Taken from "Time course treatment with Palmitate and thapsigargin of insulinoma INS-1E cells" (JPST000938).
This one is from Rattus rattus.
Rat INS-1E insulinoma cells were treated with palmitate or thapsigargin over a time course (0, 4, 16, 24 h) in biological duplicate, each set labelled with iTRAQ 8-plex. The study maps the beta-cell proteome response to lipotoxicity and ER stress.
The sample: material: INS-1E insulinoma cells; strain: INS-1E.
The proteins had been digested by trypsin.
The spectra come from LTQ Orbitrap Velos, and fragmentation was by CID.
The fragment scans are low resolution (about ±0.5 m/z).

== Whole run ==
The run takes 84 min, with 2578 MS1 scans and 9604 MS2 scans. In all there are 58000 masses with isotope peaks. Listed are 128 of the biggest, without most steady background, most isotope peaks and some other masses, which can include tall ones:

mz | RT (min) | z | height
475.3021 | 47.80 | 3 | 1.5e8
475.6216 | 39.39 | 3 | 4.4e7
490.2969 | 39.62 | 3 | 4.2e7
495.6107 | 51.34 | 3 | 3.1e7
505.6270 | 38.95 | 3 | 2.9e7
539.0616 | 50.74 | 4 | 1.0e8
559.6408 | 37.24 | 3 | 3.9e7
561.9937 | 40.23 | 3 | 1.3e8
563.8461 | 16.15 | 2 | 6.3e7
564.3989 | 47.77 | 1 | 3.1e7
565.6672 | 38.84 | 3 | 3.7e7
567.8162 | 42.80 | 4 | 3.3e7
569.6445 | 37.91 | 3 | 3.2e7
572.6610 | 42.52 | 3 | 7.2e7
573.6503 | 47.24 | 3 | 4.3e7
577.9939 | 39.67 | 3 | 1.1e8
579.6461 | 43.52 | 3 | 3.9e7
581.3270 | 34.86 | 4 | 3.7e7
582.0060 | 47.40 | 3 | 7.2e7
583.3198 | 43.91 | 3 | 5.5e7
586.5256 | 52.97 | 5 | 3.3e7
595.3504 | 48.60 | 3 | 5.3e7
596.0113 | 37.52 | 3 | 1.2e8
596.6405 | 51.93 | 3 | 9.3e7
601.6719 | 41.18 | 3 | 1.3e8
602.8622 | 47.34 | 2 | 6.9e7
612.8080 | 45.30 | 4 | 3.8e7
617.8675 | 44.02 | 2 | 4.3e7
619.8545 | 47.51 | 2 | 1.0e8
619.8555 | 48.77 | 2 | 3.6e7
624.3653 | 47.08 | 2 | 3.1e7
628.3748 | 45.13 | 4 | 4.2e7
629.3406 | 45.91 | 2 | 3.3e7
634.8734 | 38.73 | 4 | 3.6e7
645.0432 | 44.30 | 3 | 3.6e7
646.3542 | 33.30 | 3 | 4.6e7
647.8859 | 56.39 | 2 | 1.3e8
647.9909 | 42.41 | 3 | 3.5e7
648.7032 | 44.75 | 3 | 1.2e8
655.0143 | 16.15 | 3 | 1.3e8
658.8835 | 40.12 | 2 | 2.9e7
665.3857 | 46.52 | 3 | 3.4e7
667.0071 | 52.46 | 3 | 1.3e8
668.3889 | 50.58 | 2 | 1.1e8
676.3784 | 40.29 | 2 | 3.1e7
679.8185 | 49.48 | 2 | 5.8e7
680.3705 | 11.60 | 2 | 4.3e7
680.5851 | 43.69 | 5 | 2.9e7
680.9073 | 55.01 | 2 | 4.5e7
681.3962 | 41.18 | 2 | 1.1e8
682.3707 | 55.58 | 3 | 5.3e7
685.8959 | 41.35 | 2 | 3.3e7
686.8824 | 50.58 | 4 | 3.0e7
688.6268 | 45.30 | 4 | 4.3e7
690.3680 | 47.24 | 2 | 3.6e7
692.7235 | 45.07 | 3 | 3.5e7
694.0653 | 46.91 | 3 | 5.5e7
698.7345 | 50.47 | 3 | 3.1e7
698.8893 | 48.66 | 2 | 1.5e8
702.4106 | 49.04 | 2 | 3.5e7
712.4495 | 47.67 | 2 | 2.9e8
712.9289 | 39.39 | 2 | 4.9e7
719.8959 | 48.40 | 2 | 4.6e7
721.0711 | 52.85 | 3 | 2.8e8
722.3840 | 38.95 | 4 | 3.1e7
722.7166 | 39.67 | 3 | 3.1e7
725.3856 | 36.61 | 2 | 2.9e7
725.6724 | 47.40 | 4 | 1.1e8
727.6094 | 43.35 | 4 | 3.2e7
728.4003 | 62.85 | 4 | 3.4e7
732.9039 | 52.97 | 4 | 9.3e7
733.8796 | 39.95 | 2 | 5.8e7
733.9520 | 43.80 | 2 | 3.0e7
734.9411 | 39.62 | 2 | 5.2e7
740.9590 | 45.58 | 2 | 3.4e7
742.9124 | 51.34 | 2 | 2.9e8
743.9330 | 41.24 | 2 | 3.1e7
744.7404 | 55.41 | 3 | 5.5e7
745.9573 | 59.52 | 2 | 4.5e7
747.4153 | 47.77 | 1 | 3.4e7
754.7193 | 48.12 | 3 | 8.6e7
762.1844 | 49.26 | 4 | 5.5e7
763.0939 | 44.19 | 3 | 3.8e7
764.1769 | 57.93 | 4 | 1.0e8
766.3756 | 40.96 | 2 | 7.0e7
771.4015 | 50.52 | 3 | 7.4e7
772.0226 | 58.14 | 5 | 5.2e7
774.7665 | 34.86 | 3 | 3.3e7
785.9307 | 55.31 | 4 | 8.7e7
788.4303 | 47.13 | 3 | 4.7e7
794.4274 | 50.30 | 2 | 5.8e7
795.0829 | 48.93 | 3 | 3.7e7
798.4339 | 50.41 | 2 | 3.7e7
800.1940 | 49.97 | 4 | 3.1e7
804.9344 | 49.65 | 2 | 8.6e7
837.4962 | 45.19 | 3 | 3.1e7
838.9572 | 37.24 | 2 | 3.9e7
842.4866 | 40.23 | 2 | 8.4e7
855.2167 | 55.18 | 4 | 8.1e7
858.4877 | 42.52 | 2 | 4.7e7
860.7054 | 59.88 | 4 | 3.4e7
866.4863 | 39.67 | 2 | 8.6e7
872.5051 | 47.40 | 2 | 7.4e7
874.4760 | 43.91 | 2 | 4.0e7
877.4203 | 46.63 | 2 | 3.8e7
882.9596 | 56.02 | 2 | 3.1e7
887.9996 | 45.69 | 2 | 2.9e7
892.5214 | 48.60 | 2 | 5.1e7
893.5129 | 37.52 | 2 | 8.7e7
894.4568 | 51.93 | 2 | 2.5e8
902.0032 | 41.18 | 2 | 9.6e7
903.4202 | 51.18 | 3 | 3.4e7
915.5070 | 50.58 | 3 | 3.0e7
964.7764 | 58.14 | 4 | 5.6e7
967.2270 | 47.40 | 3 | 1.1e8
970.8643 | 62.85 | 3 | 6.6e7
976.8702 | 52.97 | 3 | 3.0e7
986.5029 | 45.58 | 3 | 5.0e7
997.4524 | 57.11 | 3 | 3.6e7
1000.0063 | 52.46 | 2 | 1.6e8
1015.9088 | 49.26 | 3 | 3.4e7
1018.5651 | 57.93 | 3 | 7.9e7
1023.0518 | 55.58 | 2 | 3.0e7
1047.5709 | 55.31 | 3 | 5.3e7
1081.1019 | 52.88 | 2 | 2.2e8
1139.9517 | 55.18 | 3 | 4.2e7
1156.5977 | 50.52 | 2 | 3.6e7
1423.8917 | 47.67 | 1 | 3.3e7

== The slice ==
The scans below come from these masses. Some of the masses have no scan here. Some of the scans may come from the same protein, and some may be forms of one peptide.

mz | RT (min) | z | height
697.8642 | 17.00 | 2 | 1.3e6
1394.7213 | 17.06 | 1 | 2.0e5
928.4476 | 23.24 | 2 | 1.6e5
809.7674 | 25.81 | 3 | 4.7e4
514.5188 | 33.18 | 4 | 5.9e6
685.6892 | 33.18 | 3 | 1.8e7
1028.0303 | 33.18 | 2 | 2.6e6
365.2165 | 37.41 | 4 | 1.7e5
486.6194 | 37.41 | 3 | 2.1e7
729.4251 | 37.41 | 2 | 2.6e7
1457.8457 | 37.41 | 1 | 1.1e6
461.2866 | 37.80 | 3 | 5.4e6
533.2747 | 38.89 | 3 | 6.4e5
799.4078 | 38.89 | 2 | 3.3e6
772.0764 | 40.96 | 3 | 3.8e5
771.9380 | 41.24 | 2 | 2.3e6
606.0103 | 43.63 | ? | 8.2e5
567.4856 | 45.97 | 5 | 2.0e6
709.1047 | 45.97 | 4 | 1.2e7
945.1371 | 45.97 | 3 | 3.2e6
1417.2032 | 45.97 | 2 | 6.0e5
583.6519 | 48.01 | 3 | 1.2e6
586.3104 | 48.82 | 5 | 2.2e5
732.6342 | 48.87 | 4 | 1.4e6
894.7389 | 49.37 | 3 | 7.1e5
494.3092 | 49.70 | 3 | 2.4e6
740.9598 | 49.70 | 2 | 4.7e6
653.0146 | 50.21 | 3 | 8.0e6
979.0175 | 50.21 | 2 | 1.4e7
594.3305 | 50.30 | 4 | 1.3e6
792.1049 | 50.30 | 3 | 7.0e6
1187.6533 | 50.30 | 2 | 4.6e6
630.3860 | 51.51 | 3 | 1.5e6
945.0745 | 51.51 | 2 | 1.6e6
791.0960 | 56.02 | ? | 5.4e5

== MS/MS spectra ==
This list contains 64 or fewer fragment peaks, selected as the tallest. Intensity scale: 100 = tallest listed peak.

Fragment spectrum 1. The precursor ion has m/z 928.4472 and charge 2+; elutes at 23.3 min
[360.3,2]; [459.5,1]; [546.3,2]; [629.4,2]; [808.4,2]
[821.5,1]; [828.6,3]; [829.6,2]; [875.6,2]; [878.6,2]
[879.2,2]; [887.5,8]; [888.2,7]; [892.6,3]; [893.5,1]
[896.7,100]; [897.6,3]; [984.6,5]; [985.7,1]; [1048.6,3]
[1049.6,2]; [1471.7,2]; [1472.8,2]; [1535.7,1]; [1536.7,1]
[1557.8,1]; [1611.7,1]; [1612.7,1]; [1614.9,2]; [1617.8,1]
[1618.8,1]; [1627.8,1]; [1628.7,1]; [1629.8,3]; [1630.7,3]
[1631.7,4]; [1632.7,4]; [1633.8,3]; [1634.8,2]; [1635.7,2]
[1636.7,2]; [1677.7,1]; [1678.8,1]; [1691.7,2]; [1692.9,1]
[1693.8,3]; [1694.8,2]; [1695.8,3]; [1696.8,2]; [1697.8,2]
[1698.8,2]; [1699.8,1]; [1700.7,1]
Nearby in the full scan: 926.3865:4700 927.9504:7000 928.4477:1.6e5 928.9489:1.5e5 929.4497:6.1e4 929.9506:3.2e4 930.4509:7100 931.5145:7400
Ions assigned: y7+ at 984.6 | y7+ iso1 at 985.7
Candidate: (+42.01)-LGQEAPAYGGC(+57.02)AMGK(+304.21), probability 45% or (+304.21)-GPAEESSSWRDSSR selected as M+1, probability 25%

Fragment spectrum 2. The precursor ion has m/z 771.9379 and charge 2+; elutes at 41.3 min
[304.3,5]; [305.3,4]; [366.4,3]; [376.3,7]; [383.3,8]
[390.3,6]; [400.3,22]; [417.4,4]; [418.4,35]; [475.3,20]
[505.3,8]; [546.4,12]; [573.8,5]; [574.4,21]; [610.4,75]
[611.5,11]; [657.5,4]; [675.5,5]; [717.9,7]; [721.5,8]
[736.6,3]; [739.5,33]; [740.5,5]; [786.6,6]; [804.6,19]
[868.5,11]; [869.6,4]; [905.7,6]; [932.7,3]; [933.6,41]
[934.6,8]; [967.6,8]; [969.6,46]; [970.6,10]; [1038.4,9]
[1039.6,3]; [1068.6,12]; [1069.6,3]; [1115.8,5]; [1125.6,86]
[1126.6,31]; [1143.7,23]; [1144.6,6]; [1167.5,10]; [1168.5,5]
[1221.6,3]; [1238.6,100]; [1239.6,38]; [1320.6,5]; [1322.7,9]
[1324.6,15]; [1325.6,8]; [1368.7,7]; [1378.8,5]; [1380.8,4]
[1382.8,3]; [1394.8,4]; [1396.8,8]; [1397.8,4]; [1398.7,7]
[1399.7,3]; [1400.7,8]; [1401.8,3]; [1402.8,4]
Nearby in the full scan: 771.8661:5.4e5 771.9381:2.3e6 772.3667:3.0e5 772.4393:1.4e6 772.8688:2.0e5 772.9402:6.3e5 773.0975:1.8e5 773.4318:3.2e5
Ions assigned: y3+ at 400.3 | y5+ at 610.4 | y6+ at 739.5 | y7+ at 868.5 | y8+ at 969.6 | y9+ at 1068.6 | y10+ at 1125.6 | b1+ at 418.4 | b2+ at 475.3 | b3+ at 574.4 | b4+ at 675.5 | b5+ at 804.6 | b6+ at 933.6 | b8+ at 1143.7 | b10+ at 1368.7 | y3-NH3+ at 383.3 | y6-H2O+ at 721.5 | b4-H2O+ at 657.5 | b5-H2O+ at 786.6 | a1+ at 390.3 | a3+ at 546.4 | a8+ at 1115.8 | y5+ iso1 at 611.5 | y6+ iso1 at 740.5 | y7+ iso1 at 869.6 | b6+ iso1 at 934.6 | y8+ iso1 at 970.6 | y9+ iso1 at 1069.6 | y10+ iso1 at 1126.6 | b8+ iso1 at 1144.6
Candidate: (+304.21)-LGVTEEPIPQR, probability 99%

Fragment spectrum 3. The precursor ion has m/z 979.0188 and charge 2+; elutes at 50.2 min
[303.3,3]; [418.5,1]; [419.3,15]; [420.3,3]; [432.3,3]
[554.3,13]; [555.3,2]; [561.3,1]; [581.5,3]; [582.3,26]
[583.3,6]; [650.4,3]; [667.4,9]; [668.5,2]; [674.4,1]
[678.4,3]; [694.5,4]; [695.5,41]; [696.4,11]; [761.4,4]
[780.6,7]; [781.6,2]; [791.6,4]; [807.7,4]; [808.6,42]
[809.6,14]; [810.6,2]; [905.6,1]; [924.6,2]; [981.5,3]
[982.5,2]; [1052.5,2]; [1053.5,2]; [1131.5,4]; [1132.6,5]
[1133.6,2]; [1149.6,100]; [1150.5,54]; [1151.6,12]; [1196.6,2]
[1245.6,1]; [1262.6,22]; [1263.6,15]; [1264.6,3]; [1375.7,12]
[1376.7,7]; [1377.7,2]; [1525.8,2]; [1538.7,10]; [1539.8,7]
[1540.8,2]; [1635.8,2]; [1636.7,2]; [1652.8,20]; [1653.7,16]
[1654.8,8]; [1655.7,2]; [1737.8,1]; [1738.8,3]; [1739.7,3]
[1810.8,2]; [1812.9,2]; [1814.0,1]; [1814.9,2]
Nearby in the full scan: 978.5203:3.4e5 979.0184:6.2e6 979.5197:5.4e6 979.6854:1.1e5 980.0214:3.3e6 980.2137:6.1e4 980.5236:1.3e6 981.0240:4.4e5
Ions assigned: y2+ at 303.3 | y3+ at 432.3 | y4+ at 561.3 | y5+ at 674.4 | y6+ at 761.4 | y7+ at 924.6 | y8+ at 981.5 | y9+ at 1052.5 | y10+ at 1149.6 | y11+ at 1262.6 | y12+ at 1375.7 | y13+ at 1538.7 | b1+ at 419.3 | b2+ at 582.3 | b3+ at 695.5 | b4+ at 808.6 | b5+ at 905.6 | b8+ at 1196.6 | b11+ at 1525.8 | y10-H2O+ at 1131.5 | y10-NH3+ at 1132.6 | y11-NH3+ at 1245.6 | b3-NH3+ at 678.4 | b4-NH3+ at 791.6 | a2+ at 554.3 | a3+ at 667.4 | a4+ at 780.6 | b1+ iso1 at 420.3 | b2+ iso1 at 583.3 | b3+ iso1 at 696.4 | b4+ iso1 at 809.6 | y8+ iso1 at 982.5 | y10-NH3+ iso1 at 1133.6 | y10+ iso1 at 1150.5 | y11+ iso1 at 1263.6 | y12+ iso1 at 1376.7 | y13+ iso1 at 1539.8
Candidate: (+304.21)-NYLLPAGYSLEEQR, probability 99%

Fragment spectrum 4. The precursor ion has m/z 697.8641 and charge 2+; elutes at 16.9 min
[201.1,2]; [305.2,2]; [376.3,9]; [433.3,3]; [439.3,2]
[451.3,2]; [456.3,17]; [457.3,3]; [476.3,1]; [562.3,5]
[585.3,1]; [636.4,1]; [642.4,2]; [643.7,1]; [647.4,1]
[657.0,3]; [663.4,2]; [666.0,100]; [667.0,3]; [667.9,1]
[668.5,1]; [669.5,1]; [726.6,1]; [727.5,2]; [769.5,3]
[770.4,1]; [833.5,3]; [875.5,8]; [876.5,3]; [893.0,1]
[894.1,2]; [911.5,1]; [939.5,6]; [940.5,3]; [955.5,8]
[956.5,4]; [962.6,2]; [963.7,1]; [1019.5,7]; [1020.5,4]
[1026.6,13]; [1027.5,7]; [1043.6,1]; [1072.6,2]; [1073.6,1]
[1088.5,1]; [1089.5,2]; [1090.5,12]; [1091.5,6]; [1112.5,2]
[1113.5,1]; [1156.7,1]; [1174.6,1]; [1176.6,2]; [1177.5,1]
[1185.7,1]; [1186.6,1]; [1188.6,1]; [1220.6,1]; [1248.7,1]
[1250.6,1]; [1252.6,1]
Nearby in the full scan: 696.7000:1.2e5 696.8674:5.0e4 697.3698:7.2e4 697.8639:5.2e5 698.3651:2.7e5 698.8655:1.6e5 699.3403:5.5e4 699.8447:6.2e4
Ions assigned: y4+ at 456.3 | y7+ at 833.5 | y9+ at 1019.5 | b1+ at 376.3 | b2+ at 433.3 | b3+ at 562.3 | b6+ at 939.5 | b8-NH3+ at 1090.5 | y4+ iso1 at 457.3 | b6+ iso1 at 940.5 | y9+ iso1 at 1020.5 | b8-NH3+ iso1 at 1091.5
Candidate: (+304.21)-AGETM(+15.99)EPALR, probability 99%

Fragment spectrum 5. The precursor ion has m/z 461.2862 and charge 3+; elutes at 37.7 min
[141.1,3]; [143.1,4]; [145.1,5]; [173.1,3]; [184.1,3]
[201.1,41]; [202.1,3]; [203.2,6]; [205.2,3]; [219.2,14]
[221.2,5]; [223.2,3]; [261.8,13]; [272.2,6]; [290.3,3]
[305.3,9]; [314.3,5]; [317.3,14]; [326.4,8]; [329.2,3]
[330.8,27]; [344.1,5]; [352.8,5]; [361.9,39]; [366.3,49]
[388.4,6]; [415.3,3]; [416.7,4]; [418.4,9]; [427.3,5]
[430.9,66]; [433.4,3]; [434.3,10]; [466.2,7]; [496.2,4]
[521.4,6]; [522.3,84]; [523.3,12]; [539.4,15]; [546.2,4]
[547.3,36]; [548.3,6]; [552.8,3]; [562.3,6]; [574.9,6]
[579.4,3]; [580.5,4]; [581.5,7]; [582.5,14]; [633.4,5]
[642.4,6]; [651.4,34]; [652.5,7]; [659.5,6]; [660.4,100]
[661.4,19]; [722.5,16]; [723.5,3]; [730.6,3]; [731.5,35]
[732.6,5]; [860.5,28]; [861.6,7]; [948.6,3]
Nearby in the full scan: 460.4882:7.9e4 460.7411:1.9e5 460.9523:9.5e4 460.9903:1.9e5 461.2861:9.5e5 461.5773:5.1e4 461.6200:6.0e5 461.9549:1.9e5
Ions assigned: y2+ at 522.3 | y2++ at 261.8 | y3+ at 651.4 | y4+ at 722.5 | y4++ at 361.9 | y5++ at 418.4 | y6+ at 948.6 | b1+ at 434.3 | b2+ at 547.3 | b3+ at 660.4 | b3++ at 330.8 | b4+ at 731.5 | b4++ at 366.3 | b5+ at 860.5 | b5++ at 430.9 | y3-H2O+ at 633.4 | y2+ iso1 at 523.3 | b2+ iso1 at 548.3 | y3+ iso1 at 652.5 | b3+ iso1 at 661.4 | y4+ iso1 at 723.5 | b4+ iso1 at 732.6 | b5+ iso1 at 861.6
Candidate: (+304.21)-ELIAEAK(+304.21), probability 60% or (+304.21)-ELLAEAK(+304.21), probability 35%

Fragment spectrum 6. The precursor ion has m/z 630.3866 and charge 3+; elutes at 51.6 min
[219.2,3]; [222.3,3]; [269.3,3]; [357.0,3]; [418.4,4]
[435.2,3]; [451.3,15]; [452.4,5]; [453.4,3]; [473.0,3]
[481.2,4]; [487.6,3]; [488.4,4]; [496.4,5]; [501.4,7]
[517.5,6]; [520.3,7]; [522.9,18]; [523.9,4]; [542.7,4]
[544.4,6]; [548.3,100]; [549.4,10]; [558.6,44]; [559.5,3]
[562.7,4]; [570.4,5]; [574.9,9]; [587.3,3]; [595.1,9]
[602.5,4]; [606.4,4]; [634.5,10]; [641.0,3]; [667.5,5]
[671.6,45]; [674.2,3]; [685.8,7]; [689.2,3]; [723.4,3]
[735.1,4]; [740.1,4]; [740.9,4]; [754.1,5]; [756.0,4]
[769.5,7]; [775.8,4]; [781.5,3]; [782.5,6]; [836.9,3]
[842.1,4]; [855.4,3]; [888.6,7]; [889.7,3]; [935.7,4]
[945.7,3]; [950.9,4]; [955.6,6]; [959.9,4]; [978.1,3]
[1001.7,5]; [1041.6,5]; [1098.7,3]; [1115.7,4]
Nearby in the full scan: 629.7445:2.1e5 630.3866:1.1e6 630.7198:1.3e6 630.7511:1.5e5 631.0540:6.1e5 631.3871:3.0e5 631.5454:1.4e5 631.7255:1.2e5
Ions assigned: y1+ at 451.3 | y2+ at 548.3 | b1+ at 418.4 | b7++ at 522.9 | b8+ at 1115.7 | b8++ at 558.6 | b10++ at 671.6 | b2-H2O+ at 501.4 | y1+ iso1 at 452.4 | y2+ iso1 at 549.4
Candidate: (+304.21)-LTAPEEVALLPK(+304.21), probability 95%

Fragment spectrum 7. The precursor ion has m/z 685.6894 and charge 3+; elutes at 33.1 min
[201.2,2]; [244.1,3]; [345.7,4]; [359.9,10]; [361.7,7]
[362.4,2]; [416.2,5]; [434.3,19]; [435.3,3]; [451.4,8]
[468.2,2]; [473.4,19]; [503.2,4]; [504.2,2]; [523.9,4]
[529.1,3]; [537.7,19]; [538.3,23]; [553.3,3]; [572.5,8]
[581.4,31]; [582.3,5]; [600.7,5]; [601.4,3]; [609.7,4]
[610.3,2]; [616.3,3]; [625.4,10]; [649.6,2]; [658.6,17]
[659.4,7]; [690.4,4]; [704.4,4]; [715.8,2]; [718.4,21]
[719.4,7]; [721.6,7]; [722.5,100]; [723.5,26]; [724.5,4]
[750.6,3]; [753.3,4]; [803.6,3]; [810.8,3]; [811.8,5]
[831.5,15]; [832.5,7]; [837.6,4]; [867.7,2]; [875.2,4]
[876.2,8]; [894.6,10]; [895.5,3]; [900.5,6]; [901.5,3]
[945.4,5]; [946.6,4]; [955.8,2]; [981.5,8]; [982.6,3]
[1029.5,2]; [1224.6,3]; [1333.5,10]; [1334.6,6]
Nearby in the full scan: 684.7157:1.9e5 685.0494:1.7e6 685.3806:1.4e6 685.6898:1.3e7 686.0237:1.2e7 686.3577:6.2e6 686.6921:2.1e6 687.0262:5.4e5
Ions assigned: y1+ at 451.4 | y3+ at 625.4 | y4+ at 722.5 | y4++ at 361.7 | y5+ at 837.6 | y6+ at 894.6 | y7+ at 981.5 | y9+ at 1224.6 | b1+ at 434.3 | b3+ at 718.4 | b3++ at 359.9 | b4+ at 831.5 | b5+ at 945.4 | b5++ at 473.4 | b6++ at 537.7 | b10++ at 715.8 | y4-H2O+ at 704.4 | b9-H2O++ at 658.6 | a2+ at 553.3 | a3+ at 690.4 | b2+ or b7++ at 581.4 | b1+ iso1 at 435.3 | b3+ iso1 at 719.4 | y4+ iso1 at 723.5 | b4+ iso1 at 832.5 | y6+ iso1 at 895.5 | y7+ iso1 at 982.6
Candidate: (+304.21)-EFHLNESGDPSSK(+304.21), probability 99%

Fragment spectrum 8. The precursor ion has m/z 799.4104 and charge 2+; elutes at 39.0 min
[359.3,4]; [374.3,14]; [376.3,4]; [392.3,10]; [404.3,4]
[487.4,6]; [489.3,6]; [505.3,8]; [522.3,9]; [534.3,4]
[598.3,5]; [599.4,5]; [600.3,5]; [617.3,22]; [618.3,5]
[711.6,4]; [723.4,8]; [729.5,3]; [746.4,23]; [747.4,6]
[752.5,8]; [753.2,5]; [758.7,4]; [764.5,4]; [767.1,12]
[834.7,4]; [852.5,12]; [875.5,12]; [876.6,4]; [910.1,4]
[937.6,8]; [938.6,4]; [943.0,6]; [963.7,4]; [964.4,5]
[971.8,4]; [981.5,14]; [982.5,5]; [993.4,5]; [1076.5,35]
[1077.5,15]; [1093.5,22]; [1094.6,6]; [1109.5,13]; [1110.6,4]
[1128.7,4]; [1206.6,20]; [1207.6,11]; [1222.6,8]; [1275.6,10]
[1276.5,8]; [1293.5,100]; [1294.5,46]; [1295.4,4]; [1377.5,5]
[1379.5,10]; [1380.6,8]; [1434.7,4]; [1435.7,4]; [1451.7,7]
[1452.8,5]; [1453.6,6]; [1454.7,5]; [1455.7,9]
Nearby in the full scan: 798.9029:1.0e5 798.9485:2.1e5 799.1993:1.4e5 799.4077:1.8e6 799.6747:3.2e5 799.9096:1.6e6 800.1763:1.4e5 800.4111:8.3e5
Ions assigned: y3+ at 376.3 | y4+ at 489.3 | y5+ at 617.3 | y6+ at 746.4 | y7+ at 875.5 | y8+ at 1093.5 | y9+ at 1206.6 | b1+ at 392.3 | b2+ at 505.3 | b3+ at 723.4 | b4+ at 852.5 | b5+ at 981.5 | b6+ at 1109.5 | b7+ at 1222.6 | y5-H2O+ at 599.4 | y8-NH3+ at 1076.5 | b2-H2O+ at 487.4 | y5+ iso1 at 618.3 | y6+ iso1 at 747.4 | y7+ iso1 at 876.6 | b5+ iso1 at 982.5 | y8-NH3+ iso1 at 1077.5 | y8+ iso1 at 1094.6 | b6+ iso1 at 1110.6 | y9+ iso1 at 1207.6
Candidate: (+304.21)-SIW(+31.99)EEQINSR, probability 90%

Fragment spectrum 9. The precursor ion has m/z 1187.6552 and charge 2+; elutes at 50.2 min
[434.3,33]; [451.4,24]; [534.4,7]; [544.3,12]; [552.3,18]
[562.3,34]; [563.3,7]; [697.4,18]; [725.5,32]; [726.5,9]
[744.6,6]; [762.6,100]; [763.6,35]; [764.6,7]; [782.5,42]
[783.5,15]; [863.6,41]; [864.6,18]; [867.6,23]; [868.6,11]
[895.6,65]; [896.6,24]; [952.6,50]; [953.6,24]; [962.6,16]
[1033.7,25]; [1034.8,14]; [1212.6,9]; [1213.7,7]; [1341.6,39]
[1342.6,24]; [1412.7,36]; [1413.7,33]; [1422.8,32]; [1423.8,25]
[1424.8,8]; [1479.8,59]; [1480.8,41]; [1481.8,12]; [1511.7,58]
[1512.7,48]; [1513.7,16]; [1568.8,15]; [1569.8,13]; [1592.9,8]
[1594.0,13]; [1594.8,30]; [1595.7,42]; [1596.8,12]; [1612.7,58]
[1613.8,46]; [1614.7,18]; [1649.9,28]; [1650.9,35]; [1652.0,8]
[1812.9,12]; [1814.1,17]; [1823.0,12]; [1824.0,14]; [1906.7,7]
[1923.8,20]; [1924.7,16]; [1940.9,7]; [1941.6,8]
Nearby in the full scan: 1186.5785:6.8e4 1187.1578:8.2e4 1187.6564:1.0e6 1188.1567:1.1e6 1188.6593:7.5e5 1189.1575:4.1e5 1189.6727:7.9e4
Ions assigned: y1+ at 451.4 | y2+ at 552.3 | y4+ at 762.6 | y5+ at 863.6 | y6+ at 962.6 | y7+ at 1033.7 | y10+ at 1422.8 | y11+ at 1479.8 | y12+ at 1592.9 | y13+ at 1649.9 | y14+ at 1812.9 | y15+ at 1940.9 | b1+ at 434.3 | b2+ at 562.3 | b3+ at 725.5 | b4+ at 782.5 | b5+ at 895.6 | b6+ at 952.6 | b8+ at 1212.6 | b9+ at 1341.6 | b10+ at 1412.7 | b11+ at 1511.7 | b12+ at 1612.7 | b14+ at 1823.0 | y4-H2O+ at 744.6 | b2-H2O+ at 544.3 | b12-H2O+ at 1594.8 | a3+ at 697.4 | a5+ at 867.6 | b2+ iso1 at 563.3 | b3+ iso1 at 726.5 | y4+ iso1 at 763.6 | b4+ iso1 at 783.5 | y5+ iso1 at 864.6 | b5+ iso1 at 896.6 | b6+ iso1 at 953.6 | y7+ iso1 at 1034.8 | b8+ iso1 at 1213.7 | b9+ iso1 at 1342.6 | b10+ iso1 at 1413.7 | y10+ iso1 at 1423.8 | y11+ iso1 at 1480.8 | b11+ iso1 at 1512.7 | b12+ iso1 at 1613.8 | y13+ iso1 at 1650.9 | b14+ iso1 at 1824.0
Candidate: (+304.21)-EQYGLGPYEAVTPLTK(+304.21), probability 99%

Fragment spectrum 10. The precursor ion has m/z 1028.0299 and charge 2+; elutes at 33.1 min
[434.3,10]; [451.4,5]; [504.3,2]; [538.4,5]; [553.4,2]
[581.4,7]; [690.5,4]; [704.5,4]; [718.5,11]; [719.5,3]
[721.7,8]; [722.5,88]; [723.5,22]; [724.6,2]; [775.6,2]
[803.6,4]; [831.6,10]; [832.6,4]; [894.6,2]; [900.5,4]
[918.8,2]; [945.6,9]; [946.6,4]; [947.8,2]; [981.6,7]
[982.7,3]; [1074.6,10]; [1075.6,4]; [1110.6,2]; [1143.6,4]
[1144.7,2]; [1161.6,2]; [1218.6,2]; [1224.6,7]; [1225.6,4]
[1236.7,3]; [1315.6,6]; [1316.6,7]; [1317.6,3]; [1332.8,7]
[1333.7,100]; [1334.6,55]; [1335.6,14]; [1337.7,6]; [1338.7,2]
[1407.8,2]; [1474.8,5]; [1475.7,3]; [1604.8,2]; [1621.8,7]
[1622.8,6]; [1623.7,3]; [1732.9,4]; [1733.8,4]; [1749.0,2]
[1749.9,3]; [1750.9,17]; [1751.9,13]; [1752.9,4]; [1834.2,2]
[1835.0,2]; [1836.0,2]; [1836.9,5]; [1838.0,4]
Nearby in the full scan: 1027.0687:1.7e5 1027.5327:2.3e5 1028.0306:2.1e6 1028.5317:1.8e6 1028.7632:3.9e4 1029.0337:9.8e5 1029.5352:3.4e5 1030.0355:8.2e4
Same neutral mass as scan 7, in a different charge state and at about the same time. Shared peaks include that scan's b3+, b4+, b5+, y1+, y4+, y6+, y7+ and y9+.
Ions assigned: y1+ at 451.4 | y2+ at 538.4 | y4+ at 722.5 | y6+ at 894.6 | y7+ at 981.6 | y8+ at 1110.6 | y9+ at 1224.6 | y10+ at 1337.7 | y11+ at 1474.8 | y12+ at 1621.8 | b1+ at 434.3 | b2+ at 581.4 | b3+ at 718.5 | b4+ at 831.6 | b5+ at 945.6 | b6+ at 1074.6 | b7+ at 1161.6 | b8+ at 1218.6 | b9+ at 1333.7 | b12+ at 1604.8 | y4-H2O+ at 704.5 | b7-H2O+ at 1143.6 | b9-H2O+ at 1315.6 | b9-NH3+ at 1316.6 | a2+ at 553.4 | a3+ at 690.5 | a4+ at 803.6 | b3+ iso1 at 719.5 | y4+ iso1 at 723.5 | b4+ iso1 at 832.6 | b5+ iso1 at 946.6 | y7+ iso1 at 982.7 | b6+ iso1 at 1075.6 | y9+ iso1 at 1225.6 | b9-NH3+ iso1 at 1317.6 | b9+ iso1 at 1334.6 | y10+ iso1 at 1338.7 | y11+ iso1 at 1475.7 | y12+ iso1 at 1622.8
Candidate: (+304.21)-EFHLNESGDPSSK(+304.21), probability 99%

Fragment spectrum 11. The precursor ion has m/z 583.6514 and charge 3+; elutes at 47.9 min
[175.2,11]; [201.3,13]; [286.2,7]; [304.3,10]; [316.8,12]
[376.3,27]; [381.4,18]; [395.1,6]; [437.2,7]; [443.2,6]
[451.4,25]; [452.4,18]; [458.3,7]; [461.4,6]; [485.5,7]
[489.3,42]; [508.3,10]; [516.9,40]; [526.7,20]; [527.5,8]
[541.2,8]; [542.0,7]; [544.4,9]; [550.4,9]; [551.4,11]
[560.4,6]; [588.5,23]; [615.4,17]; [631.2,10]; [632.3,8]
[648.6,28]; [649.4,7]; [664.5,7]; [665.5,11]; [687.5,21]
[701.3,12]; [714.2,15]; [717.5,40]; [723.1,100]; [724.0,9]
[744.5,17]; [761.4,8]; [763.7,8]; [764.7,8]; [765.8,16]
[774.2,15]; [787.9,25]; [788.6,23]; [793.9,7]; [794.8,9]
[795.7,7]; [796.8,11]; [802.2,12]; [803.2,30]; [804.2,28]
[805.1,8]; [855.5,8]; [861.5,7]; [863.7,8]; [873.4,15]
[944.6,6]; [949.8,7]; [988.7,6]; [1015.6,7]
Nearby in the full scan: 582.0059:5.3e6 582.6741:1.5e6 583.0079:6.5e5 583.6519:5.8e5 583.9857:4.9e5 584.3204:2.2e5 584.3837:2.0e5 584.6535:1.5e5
Ions assigned: y1+ at 175.2 | y2+ at 304.3 | y5++ at 316.8 | y6+ at 761.4 | y6++ at 381.4 | y9++ at 516.9 | y11++ at 631.2 | y12++ at 687.5 | b1+ at 376.3 | b2+ at 489.3 | b3+ at 588.5 | b4+ at 717.5 | b5+ at 788.6 | b7+ at 988.7 | b12++ at 787.9 | y2-H2O+ at 286.2 | y3-NH3+ at 443.2 | y5-NH3+ at 615.4 | y9-NH3+ at 1015.6 | b8-H2O++ at 550.4 | a2+ at 461.4 | a3+ at 560.4
Candidate: (+304.21)-ALVEAAEEATRER, probability 99%

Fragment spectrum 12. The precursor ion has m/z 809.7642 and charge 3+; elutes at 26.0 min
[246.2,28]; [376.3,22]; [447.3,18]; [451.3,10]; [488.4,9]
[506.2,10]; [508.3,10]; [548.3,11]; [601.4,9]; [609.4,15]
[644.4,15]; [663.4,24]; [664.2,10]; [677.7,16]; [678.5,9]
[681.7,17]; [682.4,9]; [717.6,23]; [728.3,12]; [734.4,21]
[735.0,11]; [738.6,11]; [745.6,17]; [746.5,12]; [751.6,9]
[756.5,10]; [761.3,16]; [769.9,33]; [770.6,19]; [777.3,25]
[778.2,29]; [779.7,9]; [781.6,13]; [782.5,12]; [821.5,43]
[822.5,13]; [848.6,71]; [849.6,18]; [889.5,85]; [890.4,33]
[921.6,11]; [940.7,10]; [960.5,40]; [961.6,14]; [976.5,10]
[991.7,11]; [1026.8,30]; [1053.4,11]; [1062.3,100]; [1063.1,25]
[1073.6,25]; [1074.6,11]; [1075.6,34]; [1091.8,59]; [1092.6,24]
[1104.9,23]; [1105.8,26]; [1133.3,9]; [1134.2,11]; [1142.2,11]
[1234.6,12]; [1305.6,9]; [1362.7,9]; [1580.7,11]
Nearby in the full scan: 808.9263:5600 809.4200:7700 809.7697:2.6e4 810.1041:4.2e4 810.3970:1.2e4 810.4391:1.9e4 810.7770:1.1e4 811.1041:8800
Ions assigned: y2+ at 246.2 | y6+ at 663.4 | y8+ at 889.5 | y9+ at 960.5 | y10+ at 1073.6 | y15++ at 940.7 | y17++ at 1026.8 | b1+ at 376.3 | b2+ at 447.3 | b3+ at 548.3 | b6+ at 821.5 | b9++ at 734.4 | b10++ at 769.9 | b16++ at 1091.8 | b4-H2O+ at 601.4 | y6+ iso1 at 664.2 | b6+ iso1 at 822.5 | y8+ iso1 at 890.4 | y9+ iso1 at 961.6 | y10+ iso1 at 1074.6
Candidate: (+304.21)-AATASDTK(+304.21)LAPETSNDAR, probability 99%

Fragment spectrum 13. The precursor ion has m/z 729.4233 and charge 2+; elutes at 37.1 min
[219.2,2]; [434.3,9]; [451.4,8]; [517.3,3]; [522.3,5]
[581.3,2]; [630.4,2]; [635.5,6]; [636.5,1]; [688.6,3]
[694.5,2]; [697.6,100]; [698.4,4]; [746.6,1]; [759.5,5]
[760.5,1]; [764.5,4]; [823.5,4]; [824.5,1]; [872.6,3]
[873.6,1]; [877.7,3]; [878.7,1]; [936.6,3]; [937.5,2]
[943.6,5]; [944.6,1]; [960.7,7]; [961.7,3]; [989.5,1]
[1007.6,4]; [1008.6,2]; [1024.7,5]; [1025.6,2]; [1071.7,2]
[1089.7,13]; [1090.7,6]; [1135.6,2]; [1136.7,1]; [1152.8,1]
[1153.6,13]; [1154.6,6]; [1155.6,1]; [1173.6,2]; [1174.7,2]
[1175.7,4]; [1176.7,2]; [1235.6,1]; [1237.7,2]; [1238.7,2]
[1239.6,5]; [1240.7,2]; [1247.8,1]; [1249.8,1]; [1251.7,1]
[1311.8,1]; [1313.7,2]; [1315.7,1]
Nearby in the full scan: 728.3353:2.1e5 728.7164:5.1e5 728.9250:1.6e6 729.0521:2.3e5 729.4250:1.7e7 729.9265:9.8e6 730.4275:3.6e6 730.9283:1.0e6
Ions assigned: y1+ at 451.4 | y2+ at 522.3 | y3+ at 635.5 | y4+ at 764.5 | y5+ at 877.7 | y6+ at 1024.7 | b1+ at 434.3 | b2+ at 581.3 | b3+ at 694.5 | b4+ at 823.5 | b5+ at 936.6 | y3+ iso1 at 636.5 | b4+ iso1 at 824.5 | y5+ iso1 at 878.7 | b5+ iso1 at 937.5 | y6+ iso1 at 1025.6
Candidate: (+304.21)-EM(+15.99)LELAK(+304.21), probability 99%

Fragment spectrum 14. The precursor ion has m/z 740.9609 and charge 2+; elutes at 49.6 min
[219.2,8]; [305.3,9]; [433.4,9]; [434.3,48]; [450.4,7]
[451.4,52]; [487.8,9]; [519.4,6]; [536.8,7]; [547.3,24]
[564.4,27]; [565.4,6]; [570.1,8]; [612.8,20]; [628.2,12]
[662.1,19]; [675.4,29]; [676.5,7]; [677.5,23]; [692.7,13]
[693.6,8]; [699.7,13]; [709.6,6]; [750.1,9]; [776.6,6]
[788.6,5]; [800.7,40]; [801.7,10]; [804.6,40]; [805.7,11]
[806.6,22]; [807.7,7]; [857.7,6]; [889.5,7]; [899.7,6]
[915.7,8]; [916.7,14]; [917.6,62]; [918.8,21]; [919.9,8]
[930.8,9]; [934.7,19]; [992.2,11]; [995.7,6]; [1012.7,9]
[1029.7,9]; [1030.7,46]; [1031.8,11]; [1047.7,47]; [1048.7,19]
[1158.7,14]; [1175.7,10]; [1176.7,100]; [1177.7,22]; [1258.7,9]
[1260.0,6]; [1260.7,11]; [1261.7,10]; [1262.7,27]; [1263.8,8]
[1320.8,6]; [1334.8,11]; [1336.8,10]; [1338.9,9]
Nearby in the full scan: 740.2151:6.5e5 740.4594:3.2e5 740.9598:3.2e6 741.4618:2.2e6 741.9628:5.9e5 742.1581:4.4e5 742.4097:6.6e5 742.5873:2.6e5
Ions assigned: y1+ at 451.4 | y2+ at 564.4 | y3+ at 677.5 | y4+ at 806.6 | y5+ at 934.7 | y6+ at 1047.7 | b1+ at 434.3 | b2+ at 547.3 | b3+ at 675.4 | b4+ at 804.6 | b5+ at 917.6 | b6+ at 1030.7 | y1-H2O+ at 433.4 | y4-H2O+ at 788.6 | y5-H2O+ at 916.7 | y6-H2O+ at 1029.7 | b5-H2O+ at 899.7 | b6-H2O+ at 1012.7 | a2+ at 519.4 | a4+ at 776.6 | y2+ iso1 at 565.4 | b3+ iso1 at 676.5 | b4+ iso1 at 805.7 | y4+ iso1 at 807.7 | b5+ iso1 at 918.8 | b6+ iso1 at 1031.8 | y6+ iso1 at 1048.7
Candidate: (+304.21)-ELQELLK(+304.21), probability 85% or (+304.21)-EIQELIK(+304.21), probability 5%

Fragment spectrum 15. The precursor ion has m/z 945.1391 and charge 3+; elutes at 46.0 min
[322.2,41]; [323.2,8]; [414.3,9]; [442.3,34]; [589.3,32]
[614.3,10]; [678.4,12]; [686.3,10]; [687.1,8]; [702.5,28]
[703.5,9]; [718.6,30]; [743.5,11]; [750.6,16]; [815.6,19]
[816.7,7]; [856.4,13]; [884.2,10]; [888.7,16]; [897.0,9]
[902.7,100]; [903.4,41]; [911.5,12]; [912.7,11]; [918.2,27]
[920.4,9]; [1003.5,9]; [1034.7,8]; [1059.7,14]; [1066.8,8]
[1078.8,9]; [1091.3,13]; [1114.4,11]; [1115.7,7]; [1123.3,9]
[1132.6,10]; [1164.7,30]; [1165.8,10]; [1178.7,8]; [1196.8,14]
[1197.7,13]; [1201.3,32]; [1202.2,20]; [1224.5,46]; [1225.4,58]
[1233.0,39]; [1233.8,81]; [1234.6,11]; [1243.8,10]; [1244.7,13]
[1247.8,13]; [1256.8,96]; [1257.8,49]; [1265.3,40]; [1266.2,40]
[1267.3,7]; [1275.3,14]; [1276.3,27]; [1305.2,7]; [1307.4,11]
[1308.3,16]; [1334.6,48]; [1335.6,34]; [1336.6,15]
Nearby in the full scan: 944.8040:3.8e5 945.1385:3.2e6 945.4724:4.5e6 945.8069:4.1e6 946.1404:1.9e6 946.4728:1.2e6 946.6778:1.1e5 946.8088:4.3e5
Ions assigned: y2+ at 322.2 | y5+ at 678.4 | y7+ at 920.4 | y9++ at 750.6 | y14++ at 1066.8 | y15++ at 1123.3 | y16++ at 1196.8 | b1+ at 442.3 | b2+ at 589.3 | b3+ at 702.5 | b4+ at 815.6 | b6+ at 1059.7 | b8+ at 1334.6 | b9++ at 884.2 | b12++ at 1078.8 | b15++ at 1256.8 | b15-H2O++ at 1247.8 | a1+ at 414.3 | b3+ iso1 at 703.5 | b4+ iso1 at 816.7 | b8+ iso1 at 1335.6
Candidate: (+304.21)-HFILDEC(+57.02)DK(+304.21)M(+15.99)LEQLDM(+15.99)R, probability 99%

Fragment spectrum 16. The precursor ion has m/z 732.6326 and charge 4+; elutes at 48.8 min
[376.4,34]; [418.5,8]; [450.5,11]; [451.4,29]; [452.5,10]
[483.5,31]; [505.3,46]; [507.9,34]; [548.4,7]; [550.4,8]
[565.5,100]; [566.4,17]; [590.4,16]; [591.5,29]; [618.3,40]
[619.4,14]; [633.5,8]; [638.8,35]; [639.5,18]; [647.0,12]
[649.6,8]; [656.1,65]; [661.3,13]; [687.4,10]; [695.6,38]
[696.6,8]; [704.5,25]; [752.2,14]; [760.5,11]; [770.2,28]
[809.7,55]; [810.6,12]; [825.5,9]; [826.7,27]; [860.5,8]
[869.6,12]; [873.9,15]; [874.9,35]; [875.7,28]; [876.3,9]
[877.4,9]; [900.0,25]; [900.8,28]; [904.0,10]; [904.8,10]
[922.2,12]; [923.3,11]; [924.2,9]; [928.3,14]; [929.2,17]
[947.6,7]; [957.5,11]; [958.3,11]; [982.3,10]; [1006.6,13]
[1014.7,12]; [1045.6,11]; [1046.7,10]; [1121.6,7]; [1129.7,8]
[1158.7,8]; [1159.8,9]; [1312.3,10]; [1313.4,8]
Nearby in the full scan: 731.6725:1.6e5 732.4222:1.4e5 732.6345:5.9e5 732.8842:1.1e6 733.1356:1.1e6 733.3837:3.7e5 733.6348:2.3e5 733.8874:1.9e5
Ions assigned: y1+ at 451.4 | y2+ at 550.4 | y3+ at 649.6 | y5++ at 483.5 | y8++ at 656.1 | y10++ at 770.2 | y12++ at 900.0 | y13++ at 957.5 | b4++ at 450.5 | b5++ at 507.9 | b6+ at 1129.7 | b6++ at 565.5 | b8++ at 695.6 | b9++ at 752.2 | b10++ at 809.7 | b11++ at 873.9 | b13++ at 982.3 | y5-H2O+ at 947.6 | b2-H2O+ at 590.4 | b7++ or y13+++ at 638.8 | y11++ or b17+++ at 826.7 | y1+ iso1 at 452.5
Candidate: (+304.21)-FRYQDDFLLDESEC(+57.02)RVVK(+304.21), probability 99%

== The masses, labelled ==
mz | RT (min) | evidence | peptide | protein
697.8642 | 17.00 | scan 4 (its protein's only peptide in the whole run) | (+304.21)-AGETM(+15.99)EPALR | Uckl1 (rests on one peptide)
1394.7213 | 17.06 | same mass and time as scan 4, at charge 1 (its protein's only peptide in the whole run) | (+304.21)-AGETM(+15.99)EPALR | Uckl1 (rests on one peptide)
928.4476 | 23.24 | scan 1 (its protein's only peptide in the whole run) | (+42.01)-LGQEAPAYGGC(+57.02)AMGK(+304.21) (only a guess) | Zmat5, if the peptide is right (rests on one peptide)
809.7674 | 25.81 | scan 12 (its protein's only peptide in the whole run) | (+304.21)-AATASDTK(+304.21)LAPETSNDAR | Amer2 (rests on one peptide)
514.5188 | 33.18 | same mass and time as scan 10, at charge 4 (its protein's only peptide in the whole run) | (+304.21)-EFHLNESGDPSSK(+304.21) | Set (rests on one peptide)
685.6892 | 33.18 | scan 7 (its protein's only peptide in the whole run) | (+304.21)-EFHLNESGDPSSK(+304.21) | Set (rests on one peptide)
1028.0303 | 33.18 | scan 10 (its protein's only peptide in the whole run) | (+304.21)-EFHLNESGDPSSK(+304.21) | Set (rests on one peptide)
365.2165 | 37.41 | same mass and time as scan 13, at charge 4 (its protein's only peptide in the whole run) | (+304.21)-EM(+15.99)LELAK(+304.21) | Psmd14 (rests on one peptide)
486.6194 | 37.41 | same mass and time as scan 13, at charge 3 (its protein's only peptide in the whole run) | (+304.21)-EM(+15.99)LELAK(+304.21) | Psmd14 (rests on one peptide)
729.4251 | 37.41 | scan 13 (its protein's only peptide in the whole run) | (+304.21)-EM(+15.99)LELAK(+304.21) | Psmd14 (rests on one peptide)
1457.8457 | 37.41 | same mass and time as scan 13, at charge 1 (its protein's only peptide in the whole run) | (+304.21)-EM(+15.99)LELAK(+304.21) | Psmd14 (rests on one peptide)
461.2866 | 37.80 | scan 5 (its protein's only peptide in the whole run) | (+304.21)-ELIAEAK(+304.21) (I or L uncertain) | Utrn (or a close relative) (rests on one peptide)
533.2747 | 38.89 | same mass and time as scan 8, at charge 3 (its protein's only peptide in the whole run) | (+304.21)-SIW(+31.99)EEQINSR | Dnajc10 (rests on one peptide)
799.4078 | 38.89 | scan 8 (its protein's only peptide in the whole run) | (+304.21)-SIW(+31.99)EEQINSR | Dnajc10 (rests on one peptide)
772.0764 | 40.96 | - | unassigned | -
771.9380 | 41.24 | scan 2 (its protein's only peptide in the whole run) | (+304.21)-LGVTEEPIPQR | Mki67 (rests on one peptide)
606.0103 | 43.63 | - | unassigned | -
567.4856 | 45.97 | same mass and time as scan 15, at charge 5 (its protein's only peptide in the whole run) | (+304.21)-HFILDEC(+57.02)DK(+304.21)M(+15.99)LEQLDM(+15.99)R | Ddx39b (rests on one peptide)
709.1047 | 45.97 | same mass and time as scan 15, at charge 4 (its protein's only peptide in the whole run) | (+304.21)-HFILDEC(+57.02)DK(+304.21)M(+15.99)LEQLDM(+15.99)R | Ddx39b (rests on one peptide)
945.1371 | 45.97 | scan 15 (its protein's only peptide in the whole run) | (+304.21)-HFILDEC(+57.02)DK(+304.21)M(+15.99)LEQLDM(+15.99)R | Ddx39b (rests on one peptide)
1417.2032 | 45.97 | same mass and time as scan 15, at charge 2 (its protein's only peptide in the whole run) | (+304.21)-HFILDEC(+57.02)DK(+304.21)M(+15.99)LEQLDM(+15.99)R | Ddx39b (rests on one peptide)
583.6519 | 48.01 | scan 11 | (+304.21)-ALVEAAEEATRER | Trim56
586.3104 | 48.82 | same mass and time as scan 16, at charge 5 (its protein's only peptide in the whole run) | (+304.21)-FRYQDDFLLDESEC(+57.02)RVVK(+304.21) | Dclk1 (rests on one peptide)
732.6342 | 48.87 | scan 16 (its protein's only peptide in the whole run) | (+304.21)-FRYQDDFLLDESEC(+57.02)RVVK(+304.21) | Dclk1 (rests on one peptide)
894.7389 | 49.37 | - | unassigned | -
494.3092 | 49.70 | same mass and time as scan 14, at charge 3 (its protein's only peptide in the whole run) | (+304.21)-ELQELLK(+304.21) | Golgb1 (rests on one peptide)
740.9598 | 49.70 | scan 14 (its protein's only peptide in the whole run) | (+304.21)-ELQELLK(+304.21) | Golgb1 (rests on one peptide)
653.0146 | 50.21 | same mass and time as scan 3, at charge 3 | (+304.21)-NYLLPAGYSLEEQR | Tp53bp1
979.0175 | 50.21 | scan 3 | (+304.21)-NYLLPAGYSLEEQR | Tp53bp1
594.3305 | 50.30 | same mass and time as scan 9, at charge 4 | (+304.21)-EQYGLGPYEAVTPLTK(+304.21) | Tp53bp1
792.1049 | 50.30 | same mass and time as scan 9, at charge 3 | (+304.21)-EQYGLGPYEAVTPLTK(+304.21) | Tp53bp1
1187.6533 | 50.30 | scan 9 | (+304.21)-EQYGLGPYEAVTPLTK(+304.21) | Tp53bp1
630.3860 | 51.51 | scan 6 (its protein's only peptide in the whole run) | (+304.21)-LTAPEEVALLPK(+304.21) | Mthfs (rests on one peptide)
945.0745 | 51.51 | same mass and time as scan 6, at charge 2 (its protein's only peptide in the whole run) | (+304.21)-LTAPEEVALLPK(+304.21) | Mthfs (rests on one peptide)
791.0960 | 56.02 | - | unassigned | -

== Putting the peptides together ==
- Scans 3 and 9: 2 peptides of TP53-binding protein 1 (Tp53bp1, F1M842, Rattus norvegicus). These scans cover residues 1598-1613 and 1845-1858 of its 1972 residues.